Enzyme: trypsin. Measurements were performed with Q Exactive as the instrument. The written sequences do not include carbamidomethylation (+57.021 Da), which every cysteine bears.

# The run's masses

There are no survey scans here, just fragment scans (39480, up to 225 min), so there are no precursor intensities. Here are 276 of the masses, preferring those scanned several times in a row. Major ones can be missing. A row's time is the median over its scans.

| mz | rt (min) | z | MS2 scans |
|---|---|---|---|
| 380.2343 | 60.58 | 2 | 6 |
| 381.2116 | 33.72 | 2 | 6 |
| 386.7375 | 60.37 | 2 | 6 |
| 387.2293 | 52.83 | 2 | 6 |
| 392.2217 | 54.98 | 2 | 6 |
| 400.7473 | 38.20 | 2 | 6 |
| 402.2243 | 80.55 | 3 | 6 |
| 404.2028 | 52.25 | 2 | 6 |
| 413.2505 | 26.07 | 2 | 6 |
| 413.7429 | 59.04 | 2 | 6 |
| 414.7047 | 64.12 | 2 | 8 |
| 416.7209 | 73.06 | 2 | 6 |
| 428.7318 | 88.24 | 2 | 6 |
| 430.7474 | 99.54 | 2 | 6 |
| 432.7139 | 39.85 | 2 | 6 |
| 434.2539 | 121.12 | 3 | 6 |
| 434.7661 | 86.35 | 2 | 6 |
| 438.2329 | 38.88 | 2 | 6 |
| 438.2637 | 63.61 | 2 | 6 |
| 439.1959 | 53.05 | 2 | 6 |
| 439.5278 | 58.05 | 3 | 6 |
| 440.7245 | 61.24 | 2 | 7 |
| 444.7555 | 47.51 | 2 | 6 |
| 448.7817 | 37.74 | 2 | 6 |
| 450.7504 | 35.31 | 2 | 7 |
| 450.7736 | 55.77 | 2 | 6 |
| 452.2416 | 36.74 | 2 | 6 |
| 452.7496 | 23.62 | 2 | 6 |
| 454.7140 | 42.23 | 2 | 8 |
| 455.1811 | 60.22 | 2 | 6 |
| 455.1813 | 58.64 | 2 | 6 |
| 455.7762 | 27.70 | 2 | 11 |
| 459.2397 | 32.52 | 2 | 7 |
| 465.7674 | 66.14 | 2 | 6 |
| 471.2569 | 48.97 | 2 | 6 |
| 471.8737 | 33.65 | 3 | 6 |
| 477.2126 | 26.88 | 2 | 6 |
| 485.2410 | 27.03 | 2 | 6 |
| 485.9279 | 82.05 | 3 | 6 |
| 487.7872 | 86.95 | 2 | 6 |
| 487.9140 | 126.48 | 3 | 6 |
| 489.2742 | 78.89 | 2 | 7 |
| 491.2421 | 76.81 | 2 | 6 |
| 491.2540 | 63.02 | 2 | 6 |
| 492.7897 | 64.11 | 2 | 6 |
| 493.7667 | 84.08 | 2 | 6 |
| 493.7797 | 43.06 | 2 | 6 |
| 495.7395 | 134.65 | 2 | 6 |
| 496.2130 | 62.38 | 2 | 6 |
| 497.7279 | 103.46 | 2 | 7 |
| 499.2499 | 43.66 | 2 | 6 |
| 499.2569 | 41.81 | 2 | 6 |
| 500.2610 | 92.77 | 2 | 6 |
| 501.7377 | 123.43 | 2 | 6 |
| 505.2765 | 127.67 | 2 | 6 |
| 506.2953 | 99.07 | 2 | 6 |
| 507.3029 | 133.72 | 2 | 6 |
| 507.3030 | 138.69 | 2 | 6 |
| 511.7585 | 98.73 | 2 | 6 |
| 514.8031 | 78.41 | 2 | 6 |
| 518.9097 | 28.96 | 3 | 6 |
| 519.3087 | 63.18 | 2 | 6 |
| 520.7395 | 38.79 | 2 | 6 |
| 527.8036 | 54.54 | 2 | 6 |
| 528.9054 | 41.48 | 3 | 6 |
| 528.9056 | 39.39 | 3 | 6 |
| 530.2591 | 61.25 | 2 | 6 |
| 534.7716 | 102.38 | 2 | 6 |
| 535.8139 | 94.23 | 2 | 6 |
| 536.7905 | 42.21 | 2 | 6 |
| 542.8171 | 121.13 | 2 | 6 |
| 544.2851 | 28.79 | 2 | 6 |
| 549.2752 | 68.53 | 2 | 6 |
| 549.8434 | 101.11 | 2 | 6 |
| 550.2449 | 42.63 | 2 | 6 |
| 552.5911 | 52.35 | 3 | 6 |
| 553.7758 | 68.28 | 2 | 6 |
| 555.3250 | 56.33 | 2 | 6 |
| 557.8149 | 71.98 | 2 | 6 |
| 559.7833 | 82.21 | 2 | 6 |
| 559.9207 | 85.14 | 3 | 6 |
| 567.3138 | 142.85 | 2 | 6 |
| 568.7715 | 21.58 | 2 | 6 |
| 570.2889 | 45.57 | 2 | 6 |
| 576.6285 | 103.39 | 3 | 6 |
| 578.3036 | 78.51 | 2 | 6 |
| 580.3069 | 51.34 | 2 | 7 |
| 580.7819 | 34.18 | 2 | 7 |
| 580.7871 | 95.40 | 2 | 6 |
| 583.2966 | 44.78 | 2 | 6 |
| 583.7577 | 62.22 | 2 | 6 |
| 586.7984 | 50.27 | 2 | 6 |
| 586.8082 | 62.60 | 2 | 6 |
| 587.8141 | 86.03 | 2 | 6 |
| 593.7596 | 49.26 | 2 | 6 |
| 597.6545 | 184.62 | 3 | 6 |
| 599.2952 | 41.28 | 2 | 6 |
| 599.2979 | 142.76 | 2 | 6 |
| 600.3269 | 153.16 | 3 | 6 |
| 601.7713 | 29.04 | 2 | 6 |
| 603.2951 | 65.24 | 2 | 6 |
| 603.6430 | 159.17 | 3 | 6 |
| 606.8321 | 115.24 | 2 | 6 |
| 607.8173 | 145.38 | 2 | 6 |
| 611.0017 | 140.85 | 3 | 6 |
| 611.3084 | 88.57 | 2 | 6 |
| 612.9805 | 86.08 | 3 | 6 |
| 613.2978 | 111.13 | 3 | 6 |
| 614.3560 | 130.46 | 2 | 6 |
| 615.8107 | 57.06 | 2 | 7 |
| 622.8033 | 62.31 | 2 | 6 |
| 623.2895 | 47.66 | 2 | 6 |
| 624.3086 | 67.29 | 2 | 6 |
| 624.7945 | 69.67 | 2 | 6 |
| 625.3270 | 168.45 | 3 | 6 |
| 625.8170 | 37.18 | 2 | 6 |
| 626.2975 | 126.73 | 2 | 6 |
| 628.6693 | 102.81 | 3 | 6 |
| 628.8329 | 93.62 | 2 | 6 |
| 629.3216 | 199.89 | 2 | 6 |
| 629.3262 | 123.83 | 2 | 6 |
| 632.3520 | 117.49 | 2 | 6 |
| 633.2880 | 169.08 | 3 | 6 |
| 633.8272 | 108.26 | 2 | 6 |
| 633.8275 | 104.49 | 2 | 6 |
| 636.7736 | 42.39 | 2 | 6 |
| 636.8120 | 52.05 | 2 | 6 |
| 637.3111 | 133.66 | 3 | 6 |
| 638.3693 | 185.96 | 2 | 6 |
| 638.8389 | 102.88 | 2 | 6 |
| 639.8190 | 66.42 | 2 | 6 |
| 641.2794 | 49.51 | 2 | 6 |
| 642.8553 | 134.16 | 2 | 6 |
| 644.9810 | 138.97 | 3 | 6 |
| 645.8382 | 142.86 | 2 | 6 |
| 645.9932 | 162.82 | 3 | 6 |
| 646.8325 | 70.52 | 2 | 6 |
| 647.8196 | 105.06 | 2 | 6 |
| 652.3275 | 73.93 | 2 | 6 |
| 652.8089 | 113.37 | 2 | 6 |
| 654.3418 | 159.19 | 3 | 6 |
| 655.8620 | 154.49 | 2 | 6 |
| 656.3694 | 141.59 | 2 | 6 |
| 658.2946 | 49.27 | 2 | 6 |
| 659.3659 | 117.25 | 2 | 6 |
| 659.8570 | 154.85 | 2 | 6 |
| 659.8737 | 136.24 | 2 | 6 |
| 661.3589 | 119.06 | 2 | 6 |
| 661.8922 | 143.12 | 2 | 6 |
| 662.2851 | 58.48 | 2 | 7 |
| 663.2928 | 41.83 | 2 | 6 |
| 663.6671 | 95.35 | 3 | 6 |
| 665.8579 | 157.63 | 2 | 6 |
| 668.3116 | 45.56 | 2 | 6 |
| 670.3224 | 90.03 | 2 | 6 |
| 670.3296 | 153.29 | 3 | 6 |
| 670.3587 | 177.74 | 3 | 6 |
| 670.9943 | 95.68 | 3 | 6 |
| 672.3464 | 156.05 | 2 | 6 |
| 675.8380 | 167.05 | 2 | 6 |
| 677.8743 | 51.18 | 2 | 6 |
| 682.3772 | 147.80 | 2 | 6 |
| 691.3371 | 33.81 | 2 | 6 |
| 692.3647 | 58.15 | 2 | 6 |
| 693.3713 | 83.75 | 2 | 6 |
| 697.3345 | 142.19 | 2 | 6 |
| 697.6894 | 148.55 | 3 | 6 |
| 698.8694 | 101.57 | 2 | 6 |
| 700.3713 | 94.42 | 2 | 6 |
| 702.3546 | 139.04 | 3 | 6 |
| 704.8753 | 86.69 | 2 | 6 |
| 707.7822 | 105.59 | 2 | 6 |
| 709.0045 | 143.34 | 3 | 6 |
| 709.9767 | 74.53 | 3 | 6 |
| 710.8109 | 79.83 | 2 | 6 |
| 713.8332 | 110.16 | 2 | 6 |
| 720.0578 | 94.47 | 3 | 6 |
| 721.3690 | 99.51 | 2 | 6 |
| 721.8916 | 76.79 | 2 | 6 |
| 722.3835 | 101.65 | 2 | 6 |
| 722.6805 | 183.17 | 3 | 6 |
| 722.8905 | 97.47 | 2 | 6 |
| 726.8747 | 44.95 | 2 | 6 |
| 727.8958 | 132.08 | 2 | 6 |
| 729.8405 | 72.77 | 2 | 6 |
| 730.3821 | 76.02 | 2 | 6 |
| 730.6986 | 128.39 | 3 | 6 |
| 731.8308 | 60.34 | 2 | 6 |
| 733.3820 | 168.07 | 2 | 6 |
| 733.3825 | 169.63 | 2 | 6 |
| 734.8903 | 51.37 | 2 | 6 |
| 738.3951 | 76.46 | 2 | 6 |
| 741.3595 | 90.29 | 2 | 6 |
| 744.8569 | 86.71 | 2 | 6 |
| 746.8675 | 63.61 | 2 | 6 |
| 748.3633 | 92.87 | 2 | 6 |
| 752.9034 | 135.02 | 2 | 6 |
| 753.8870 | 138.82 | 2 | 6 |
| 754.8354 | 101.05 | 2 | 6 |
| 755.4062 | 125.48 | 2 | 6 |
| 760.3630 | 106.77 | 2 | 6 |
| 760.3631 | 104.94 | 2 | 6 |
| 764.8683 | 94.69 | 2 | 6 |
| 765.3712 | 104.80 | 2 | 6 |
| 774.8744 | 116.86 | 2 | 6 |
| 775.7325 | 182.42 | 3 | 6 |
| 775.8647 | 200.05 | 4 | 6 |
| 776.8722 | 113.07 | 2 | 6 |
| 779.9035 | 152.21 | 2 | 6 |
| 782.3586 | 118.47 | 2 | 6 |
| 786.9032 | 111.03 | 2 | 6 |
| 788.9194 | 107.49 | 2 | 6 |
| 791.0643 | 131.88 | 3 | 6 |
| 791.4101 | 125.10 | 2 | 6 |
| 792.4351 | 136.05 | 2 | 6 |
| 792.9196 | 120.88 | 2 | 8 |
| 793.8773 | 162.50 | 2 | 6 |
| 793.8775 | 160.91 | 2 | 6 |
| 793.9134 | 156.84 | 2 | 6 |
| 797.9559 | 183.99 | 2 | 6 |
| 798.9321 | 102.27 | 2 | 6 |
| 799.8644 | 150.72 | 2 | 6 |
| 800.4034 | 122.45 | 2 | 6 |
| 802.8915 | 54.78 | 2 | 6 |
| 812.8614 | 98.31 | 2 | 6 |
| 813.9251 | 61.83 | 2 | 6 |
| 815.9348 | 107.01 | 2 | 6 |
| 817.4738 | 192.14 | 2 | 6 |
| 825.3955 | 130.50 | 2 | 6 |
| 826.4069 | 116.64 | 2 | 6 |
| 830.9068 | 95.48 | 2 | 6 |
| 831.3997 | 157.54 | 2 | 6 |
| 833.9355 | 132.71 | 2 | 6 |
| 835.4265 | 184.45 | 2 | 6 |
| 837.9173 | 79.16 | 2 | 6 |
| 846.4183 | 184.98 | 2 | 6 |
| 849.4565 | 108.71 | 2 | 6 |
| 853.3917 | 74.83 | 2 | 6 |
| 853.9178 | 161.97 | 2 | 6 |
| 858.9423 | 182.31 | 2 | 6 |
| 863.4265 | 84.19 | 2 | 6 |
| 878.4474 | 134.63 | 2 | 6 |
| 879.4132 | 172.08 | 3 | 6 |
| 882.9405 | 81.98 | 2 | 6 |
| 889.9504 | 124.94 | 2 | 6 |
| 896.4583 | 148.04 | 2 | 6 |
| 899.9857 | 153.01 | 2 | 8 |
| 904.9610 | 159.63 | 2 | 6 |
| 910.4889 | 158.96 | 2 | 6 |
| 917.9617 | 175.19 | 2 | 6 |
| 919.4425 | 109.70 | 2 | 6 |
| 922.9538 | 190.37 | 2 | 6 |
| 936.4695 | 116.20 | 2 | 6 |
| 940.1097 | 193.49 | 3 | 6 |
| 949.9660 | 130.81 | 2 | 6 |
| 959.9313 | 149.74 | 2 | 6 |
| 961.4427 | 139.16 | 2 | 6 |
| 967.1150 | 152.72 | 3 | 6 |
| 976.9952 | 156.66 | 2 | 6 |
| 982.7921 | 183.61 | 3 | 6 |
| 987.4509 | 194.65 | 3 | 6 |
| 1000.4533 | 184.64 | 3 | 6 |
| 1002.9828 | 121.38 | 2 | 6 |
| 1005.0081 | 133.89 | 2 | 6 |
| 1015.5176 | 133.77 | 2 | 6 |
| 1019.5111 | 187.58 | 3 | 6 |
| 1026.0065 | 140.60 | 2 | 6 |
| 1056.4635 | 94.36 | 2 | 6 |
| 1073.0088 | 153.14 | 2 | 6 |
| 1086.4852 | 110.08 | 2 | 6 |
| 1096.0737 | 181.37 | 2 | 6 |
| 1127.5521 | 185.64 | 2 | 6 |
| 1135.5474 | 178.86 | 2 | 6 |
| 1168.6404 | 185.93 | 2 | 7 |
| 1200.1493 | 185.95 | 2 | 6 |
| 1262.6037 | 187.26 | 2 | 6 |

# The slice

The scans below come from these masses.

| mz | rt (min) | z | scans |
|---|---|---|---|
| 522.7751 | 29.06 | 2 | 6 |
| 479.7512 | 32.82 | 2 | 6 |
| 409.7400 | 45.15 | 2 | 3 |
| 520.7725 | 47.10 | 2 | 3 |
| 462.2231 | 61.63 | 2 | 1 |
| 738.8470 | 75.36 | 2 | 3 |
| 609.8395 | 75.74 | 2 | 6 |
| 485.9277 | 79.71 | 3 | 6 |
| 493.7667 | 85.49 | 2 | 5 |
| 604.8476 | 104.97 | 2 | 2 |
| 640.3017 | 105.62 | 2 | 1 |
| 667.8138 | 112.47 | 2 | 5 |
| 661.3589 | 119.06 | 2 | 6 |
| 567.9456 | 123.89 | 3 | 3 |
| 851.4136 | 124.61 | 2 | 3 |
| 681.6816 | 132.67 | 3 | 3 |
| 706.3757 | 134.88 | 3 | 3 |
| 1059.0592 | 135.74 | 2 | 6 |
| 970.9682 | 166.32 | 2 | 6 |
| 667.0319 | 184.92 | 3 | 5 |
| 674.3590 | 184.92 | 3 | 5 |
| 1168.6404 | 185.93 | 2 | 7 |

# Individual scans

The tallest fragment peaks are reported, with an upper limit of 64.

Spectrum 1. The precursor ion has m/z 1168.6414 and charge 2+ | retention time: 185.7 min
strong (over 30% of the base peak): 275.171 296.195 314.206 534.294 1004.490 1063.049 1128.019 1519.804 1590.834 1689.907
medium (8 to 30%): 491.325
Labelled peaks: 275.17: y3; 296.20: b3-H2O; 314.21: b3; 534.29: b5; 1519.80: y15; 1590.83: y16; 1689.91: y17
Proposed sequence: LVTYGIVAGDVTPIEEIGVIGAK with a sodium ion in place of a proton (+21.982 Da); the site is not settled (confidence 0.40)

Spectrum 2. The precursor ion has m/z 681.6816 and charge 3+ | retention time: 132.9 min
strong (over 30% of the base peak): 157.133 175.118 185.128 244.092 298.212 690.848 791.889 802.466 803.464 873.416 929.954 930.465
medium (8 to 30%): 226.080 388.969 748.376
Labelled peaks: 157.13: a2; 175.12: y1; 185.13: b2; 298.21: b3; 690.85: y12++; 748.38: y13++; 791.89: y14++; 873.42: y15++; 929.95: y16++
Proposed sequence: ALLYSDITR[Methyl]PGGNMYTTR (confidence 0.30)

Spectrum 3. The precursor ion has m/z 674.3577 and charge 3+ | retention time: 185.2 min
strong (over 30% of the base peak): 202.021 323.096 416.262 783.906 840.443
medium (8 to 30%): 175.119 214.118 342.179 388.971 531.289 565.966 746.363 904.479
Labelled peaks: 175.12: y1; 214.12: b2; 342.18: b3; 416.26: y4; 531.29: y5; 783.91: y15++; 840.44: y16++; 904.48: y17++
Proposed sequence: VNQIGSLTETLQAIDLAGR plus a sodium ion in place of a proton (+21.982 Da), site not determined (confidence 0.40)

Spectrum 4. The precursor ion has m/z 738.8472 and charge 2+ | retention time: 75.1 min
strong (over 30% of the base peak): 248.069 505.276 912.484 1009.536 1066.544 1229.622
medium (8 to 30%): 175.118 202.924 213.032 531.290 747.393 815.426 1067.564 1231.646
Labelled peaks: 175.12: y1; 248.07: b2; 505.28: y9++; 531.29: y4; 815.43: y7; 912.48: y8; 1009.54: y9; 1229.62: y11
Proposed sequence: SCYGPPNGIQVER (confidence 0.99)

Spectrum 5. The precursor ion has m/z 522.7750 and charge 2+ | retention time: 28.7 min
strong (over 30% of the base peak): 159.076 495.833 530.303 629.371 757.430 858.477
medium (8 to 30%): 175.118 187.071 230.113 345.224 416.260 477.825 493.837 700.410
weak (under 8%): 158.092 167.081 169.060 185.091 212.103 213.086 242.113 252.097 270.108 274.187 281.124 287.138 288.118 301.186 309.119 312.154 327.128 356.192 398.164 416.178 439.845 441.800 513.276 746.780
Labelled peaks: 158.09: y1-NH3; 159.08: a2; 169.06: b2-H2O; 175.12: y1; 187.07: b2; 212.10: internal-TGA-H2O; 230.11: internal-TGA; 270.11: b3-H2O; 274.19: y2; 288.12: b3; 327.13: b4-H2O; 345.22: y3; 356.19: internal-AVNA; 398.16: b5-H2O; 416.18: b5; 416.26: y4; 513.28: y5-NH3; 530.30: y5; 629.37: y6; 700.41: y7; 757.43: y8; 858.48: y9
Proposed sequence: GETGAVNAAVR (confidence 0.99)

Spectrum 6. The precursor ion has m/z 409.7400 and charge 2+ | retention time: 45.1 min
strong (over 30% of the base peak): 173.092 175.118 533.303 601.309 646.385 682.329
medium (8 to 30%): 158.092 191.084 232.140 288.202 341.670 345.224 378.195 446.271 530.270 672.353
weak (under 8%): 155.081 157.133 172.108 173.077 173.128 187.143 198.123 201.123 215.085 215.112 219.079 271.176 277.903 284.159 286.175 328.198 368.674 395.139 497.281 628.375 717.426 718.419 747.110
Labelled peaks: 155.08: b2-H2O; 158.09: y1-NH3; 173.09: b2; 173.13: internal-LS-CO; 175.12: y1; 201.12: internal-LS; 215.11: y2-NH3; 232.14: y2; 286.18: b3; 328.20: y3-NH3; 345.22: y3; 446.27: y4; 533.30: y5; 628.38: y6-H2O; 646.39: y6; 717.43: y7
Proposed sequence: TALSTIGR (confidence 0.99)

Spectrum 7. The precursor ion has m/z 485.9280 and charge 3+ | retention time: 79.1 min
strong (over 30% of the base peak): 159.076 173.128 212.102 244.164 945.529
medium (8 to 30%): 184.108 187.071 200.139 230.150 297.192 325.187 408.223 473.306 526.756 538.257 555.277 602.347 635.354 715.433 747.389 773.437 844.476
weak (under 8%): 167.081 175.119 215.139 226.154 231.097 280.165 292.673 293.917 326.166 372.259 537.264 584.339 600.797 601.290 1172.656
Labelled peaks: 159.08: a2; 184.11: internal-PN-CO; 187.07: b2; 212.10: internal-PN; 215.14: internal-IT; 226.15: y2-H2O; 230.15: internal-TK; 231.10: internal-TE; 244.16: y2; 292.67: y5-H2O++; 325.19: internal-PNI; 372.26: y3; 473.31: y4; 555.28: internal-PNITE; 584.34: y5-H2O; 602.35: y5; 635.35: y11++; 715.43: y6; 844.48: y7; 945.53: y8; 1172.66: y10
Proposed sequence: DAPNITELETKPK (confidence 0.50); DAPNLTELETKPK (confidence 0.50)

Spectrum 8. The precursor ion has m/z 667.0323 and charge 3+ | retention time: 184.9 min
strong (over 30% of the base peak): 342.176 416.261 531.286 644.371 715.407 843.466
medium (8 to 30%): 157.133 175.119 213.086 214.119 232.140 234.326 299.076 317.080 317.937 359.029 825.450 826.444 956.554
Labelled peaks: 175.12: y1; 214.12: b2; 232.14: y2; 342.18: b3; 416.26: y4; 531.29: y5; 644.37: y6; 715.41: y7; 825.45: y8-H2O; 826.44: y8-NH3; 843.47: y8; 956.55: y9
Proposed sequence: VNQIGSLTETLQAIDLAGR (confidence 0.99)

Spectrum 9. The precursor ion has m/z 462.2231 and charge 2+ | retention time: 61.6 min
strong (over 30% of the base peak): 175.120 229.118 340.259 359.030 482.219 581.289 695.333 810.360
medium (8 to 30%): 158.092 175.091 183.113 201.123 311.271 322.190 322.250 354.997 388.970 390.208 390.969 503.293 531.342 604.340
Labelled peaks: 158.09: y1-NH3; 175.12: y1; 201.12: a2; 229.12: b2; 322.19: y2; 482.22: y3; 581.29: y4; 695.33: y5; 810.36: y6
Proposed sequence: LDNVCFR (confidence 0.99)

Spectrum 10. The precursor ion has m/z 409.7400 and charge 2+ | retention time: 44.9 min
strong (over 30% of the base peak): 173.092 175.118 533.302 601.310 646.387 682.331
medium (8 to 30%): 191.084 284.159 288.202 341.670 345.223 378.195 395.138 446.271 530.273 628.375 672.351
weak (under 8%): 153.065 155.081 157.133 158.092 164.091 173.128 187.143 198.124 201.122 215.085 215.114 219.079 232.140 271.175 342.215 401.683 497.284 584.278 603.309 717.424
Same precursor as scan 6 and at about the same time. Recurring here: scan 6's b2, y1, y2, y3, y4, y5, y6 and y7.
Labelled peaks: 155.08: b2-H2O; 158.09: y1-NH3; 173.09: b2; 173.13: internal-LS-CO; 175.12: y1; 201.12: internal-LS; 215.11: y2-NH3; 232.14: y2; 345.22: y3; 446.27: y4; 533.30: y5; 628.38: y6-H2O; 646.39: y6; 717.42: y7
Proposed sequence: TALSTIGR (confidence 0.99)

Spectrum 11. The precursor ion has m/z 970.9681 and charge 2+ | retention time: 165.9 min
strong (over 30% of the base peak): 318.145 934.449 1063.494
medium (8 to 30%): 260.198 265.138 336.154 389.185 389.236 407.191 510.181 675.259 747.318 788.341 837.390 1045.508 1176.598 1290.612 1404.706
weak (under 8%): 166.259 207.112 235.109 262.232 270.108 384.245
Labelled peaks: nothing assigned
Proposed sequence: no confident match

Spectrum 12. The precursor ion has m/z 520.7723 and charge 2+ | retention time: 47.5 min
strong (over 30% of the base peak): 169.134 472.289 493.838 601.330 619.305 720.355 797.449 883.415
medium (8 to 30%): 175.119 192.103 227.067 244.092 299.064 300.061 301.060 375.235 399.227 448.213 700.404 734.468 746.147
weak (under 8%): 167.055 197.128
Labelled peaks: 169.13: internal-PV-CO; 175.12: y1; 197.13: internal-PV; 227.07: b2-NH3; 244.09: b2; 399.23: y7++; 472.29: y4; 601.33: y5; 700.40: y6; 797.45: y7
Proposed sequence: DQPVELSPR (confidence 0.99)

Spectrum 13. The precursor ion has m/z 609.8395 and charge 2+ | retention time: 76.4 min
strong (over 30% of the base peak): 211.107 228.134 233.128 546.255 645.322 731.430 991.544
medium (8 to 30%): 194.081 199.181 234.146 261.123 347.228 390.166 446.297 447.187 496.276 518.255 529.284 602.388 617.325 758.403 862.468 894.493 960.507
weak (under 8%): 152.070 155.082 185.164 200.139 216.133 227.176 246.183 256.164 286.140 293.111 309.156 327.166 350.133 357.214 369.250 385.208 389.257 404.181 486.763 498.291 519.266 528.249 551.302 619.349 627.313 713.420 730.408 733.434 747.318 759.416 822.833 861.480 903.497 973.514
Labelled peaks: 200.14: a2; 211.11: b2-NH3; 216.13: y2-H2O; 228.13: b2; 233.13: internal-PY-CO; 234.15: y2; 256.16: internal-GVV; 261.12: internal-PY; 286.14: internal-EGV; 293.11: internal-YE; 347.23: y3; 350.13: internal-YEG; 357.21: y7-H2O++; 369.25: internal-GVVI; 385.21: internal-EGVV; 390.17: internal-PYE; 446.30: y4; 447.19: internal-PYEG; 496.28: y9++; 546.26: internal-PYEGV; 551.30: y10-H2O++; 602.39: y6; 645.32: internal-PYEGVV; 713.42: y7-H2O; 731.43: y7; 894.49: y8; 991.54: y9
Proposed sequence: VQPYEGVVISK (confidence 0.99)

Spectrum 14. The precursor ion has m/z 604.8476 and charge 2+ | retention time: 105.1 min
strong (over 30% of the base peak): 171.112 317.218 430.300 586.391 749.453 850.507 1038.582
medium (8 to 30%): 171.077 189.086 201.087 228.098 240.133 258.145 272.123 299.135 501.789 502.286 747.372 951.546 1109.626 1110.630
Labelled peaks: 171.08: internal-ST-H2O; 171.11: b2; 189.09: internal-ST; 240.13: b3-H2O; 258.15: b3; 317.22: y3; 430.30: y4; 586.39: y6; 749.45: y7; 850.51: y8; 951.55: y9; 1038.58: y10; 1109.63: y11; 1110.63: y11 isotope
Proposed sequence: VASTTYGVLGIK (confidence 0.99)

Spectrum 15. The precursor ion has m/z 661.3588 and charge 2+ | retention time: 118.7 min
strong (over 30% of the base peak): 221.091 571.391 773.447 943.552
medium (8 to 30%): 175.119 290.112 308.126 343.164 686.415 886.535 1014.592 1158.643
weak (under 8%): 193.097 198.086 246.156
Labelled peaks: 175.12: y1; 193.10: a2; 221.09: b2; 246.16: y2; 290.11: b3-H2O; 308.13: b3; 571.39: y5; 686.42: y6; 773.45: y7; 886.54: y8; 943.55: y9; 1014.59: y10; 1158.64: y12
Proposed sequence: YGSAGISDVLIAR (confidence 0.99)

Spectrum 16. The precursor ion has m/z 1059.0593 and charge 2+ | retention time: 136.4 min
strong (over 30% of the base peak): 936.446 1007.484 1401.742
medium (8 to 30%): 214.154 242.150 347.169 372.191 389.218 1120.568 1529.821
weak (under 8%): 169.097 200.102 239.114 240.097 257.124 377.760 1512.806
Labelled peaks: 169.10: internal-PA; 200.10: internal-AQ; 214.15: a2; 242.15: b2; 257.12: internal-QQ; 347.17: internal-FAQ; 372.19: b3-NH3; 389.22: b3; 936.45: y9; 1007.48: y10; 1120.57: y11; 1401.74: y14; 1529.82: y15
Proposed sequence: QLFAQQPALIAPGGNAYTSR[Methyl] (confidence 0.35)

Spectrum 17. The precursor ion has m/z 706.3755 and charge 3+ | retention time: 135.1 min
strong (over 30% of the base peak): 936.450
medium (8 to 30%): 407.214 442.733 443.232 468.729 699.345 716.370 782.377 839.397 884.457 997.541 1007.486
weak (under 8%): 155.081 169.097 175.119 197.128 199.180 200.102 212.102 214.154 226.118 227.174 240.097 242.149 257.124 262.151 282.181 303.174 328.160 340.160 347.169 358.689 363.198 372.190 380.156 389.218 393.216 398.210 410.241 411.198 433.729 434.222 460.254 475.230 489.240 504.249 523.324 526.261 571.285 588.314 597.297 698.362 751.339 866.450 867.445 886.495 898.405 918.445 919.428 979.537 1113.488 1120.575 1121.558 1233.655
Labelled peaks: nothing assigned
Proposed sequence: no peptide assigned

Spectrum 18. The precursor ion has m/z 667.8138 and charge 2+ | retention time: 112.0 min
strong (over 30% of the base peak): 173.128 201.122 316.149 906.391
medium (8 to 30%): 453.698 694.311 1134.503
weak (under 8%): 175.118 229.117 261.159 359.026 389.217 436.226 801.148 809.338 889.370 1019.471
Labelled peaks: 173.13: a2; 175.12: y1; 201.12: b2; 229.12: internal-LD; 316.15: b3; 436.23: y3; 453.70: y7++; 694.31: y5; 809.34: y6; 889.37: y7-NH3; 906.39: y7; 1019.47: y8; 1134.50: y9
Proposed sequence: SLDLPDEENFR (confidence 0.99)

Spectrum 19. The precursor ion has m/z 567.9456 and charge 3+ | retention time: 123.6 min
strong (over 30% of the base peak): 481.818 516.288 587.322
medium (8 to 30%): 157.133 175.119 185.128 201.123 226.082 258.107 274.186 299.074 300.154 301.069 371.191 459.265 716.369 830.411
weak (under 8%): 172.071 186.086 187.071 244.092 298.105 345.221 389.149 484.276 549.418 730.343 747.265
Labelled peaks: 157.13: a2; 172.07: internal-GN; 175.12: y1; 185.13: b2; 186.09: internal-AN; 187.07: internal-GE; 226.08: internal-NE-H2O; 244.09: internal-NE; 258.11: internal-AGE; 274.19: y2; 300.15: internal-GEL; 345.22: y3; 371.19: b4; 389.15: internal-MDAA; 459.27: y4; 484.28: b5; 516.29: y5; 587.32: y6; 716.37: y7; 730.34: b7; 830.41: y8
Proposed sequence: LAGELMDAANEAGNAVR (confidence 0.99)

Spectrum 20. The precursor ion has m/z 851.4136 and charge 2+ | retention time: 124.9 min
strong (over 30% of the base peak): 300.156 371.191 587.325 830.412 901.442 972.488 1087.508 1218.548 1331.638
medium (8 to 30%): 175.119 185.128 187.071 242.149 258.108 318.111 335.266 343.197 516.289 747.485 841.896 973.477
The same neutral mass as scan 19, in a different charge state. Shared peaks include scan 19's b2, b4, y1, y5, y6 and y8.
Labelled peaks: 175.12: y1; 185.13: b2; 187.07: internal-GE; 242.15: b3; 258.11: internal-AGE; 300.16: internal-GEL; 318.11: internal-MDA; 343.20: a4; 371.19: b4; 516.29: y5; 587.33: y6; 830.41: y8; 901.44: y9; 972.49: y10; 1087.51: y11; 1218.55: y12; 1331.64: y13
Proposed sequence: LAGELMDAANEAGNAVR (confidence 0.99)

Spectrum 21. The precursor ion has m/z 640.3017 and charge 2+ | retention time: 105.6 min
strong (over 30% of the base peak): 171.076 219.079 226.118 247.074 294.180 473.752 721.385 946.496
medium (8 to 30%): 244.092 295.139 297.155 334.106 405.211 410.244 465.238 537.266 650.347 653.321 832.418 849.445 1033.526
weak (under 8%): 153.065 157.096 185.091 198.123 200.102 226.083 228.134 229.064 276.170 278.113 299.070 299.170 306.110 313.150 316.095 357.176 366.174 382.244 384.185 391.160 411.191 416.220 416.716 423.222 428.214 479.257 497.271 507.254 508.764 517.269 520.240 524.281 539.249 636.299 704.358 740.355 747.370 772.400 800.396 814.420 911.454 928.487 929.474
Labelled peaks: 157.10: internal-SP-CO; 185.09: internal-SP; 198.12: internal-PQ-CO; 200.10: internal-QA; 219.08: a2; 226.08: internal-NE-H2O; 226.12: internal-PQ; 228.13: internal-LN; 229.06: b2-H2O; 244.09: internal-NE; 247.07: b2; 276.17: y2-H2O; 294.18: y2; 295.14: internal-SPQ-H2O; 297.16: internal-PQA; 299.17: internal-ALN; 306.11: a3; 313.15: internal-SPQ; 316.10: b3-H2O; 334.11: b3; 357.18: internal-LNE; 384.19: internal-SPQA; 391.16: internal-NEF; 405.21: y3-H2O; 416.22: y7-H2O++; 416.72: y7-NH3++; 423.22: y3; 428.21: internal-ALNE; 465.24: y8-NH3++; 473.75: y8++; 517.27: y9++; 520.24: y4-NH3; 524.28: internal-PQALN; 537.27: y4; 650.35: y5; 653.32: internal-PQALNE; 704.36: y6-NH3; 721.39: y6; 832.42: y7-NH3; 849.45: y7; 928.49: y8-H2O; 929.47: y8-NH3; 946.50: y8; 1033.53: y9
Proposed sequence: DMSPQALNEFK (confidence 0.99)

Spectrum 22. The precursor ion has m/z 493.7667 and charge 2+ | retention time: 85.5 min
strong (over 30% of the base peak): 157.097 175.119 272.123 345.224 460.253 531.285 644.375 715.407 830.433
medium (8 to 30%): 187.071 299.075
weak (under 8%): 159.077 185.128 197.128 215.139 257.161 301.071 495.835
Labelled peaks: 157.10: b2; 159.08: internal-DA-CO; 175.12: y1; 185.13: internal-AL; 187.07: internal-DA; 257.16: y2-NH3; 272.12: b3; 345.22: y3; 460.25: y4; 531.29: y5; 644.38: y6; 715.41: y7; 830.43: y8
Proposed sequence: GVDALADAVR (confidence 0.99)

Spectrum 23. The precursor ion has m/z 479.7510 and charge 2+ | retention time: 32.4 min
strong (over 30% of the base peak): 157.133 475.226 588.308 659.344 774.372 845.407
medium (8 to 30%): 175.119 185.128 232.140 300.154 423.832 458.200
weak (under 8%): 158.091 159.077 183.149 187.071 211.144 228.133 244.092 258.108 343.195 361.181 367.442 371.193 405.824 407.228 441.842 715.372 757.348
Labelled peaks: 157.13: a2; 158.09: y1-NH3; 159.08: internal-AD-CO; 175.12: y1; 185.13: b2; 187.07: internal-AD; 228.13: internal-IN; 232.14: y2; 244.09: internal-NE; 258.11: internal-ADA; 300.15: b3; 343.20: a4; 361.18: y3; 371.19: b4; 458.20: y4-NH3; 475.23: y4; 588.31: y5; 659.34: y6; 757.35: y7-NH3; 774.37: y7; 845.41: y8
Proposed sequence: LADAINEGR (confidence 0.99)

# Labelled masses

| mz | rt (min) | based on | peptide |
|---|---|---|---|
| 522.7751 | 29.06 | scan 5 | GETGAVNAAVR |
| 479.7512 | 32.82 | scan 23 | LADAINEGR |
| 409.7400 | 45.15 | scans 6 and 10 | TALSTIGR |
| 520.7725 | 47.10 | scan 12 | DQPVELSPR |
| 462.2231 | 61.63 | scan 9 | LDNVCFR |
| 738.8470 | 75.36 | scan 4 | SCYGPPNGIQVER |
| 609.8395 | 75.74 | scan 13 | VQPYEGVVISK |
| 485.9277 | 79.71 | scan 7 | DAPNITELETKPK (I or L uncertain) |
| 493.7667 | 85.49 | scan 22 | GVDALADAVR |
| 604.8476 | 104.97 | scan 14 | VASTTYGVLGIK |
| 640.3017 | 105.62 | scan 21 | DMSPQALNEFK |
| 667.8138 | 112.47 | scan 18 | SLDLPDEENFR |
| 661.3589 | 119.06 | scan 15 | YGSAGISDVLIAR |
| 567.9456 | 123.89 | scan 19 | LAGELMDAANEAGNAVR |
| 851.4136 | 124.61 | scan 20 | LAGELMDAANEAGNAVR |
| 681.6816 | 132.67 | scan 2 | ALLYSDITR[Methyl]PGGNMYTTR (only a guess) |
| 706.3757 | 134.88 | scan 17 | unknown |
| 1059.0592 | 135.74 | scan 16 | QLFAQQPALIAPGGNAYTSR[Methyl] (only a guess) |
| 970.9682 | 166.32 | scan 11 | unknown |
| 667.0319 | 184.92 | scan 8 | VNQIGSLTETLQAIDLAGR |
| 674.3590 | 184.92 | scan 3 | VNQIGSLTETLQAIDLAGR and a sodium ion in place of a proton (+21.982 Da), position not fixed by the fragments (only a guess) |
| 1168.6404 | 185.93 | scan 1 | LVTYGIVAGDVTPIEEIGVIGAK + a sodium ion in place of a proton (+21.982 Da) (site open) (only a guess) |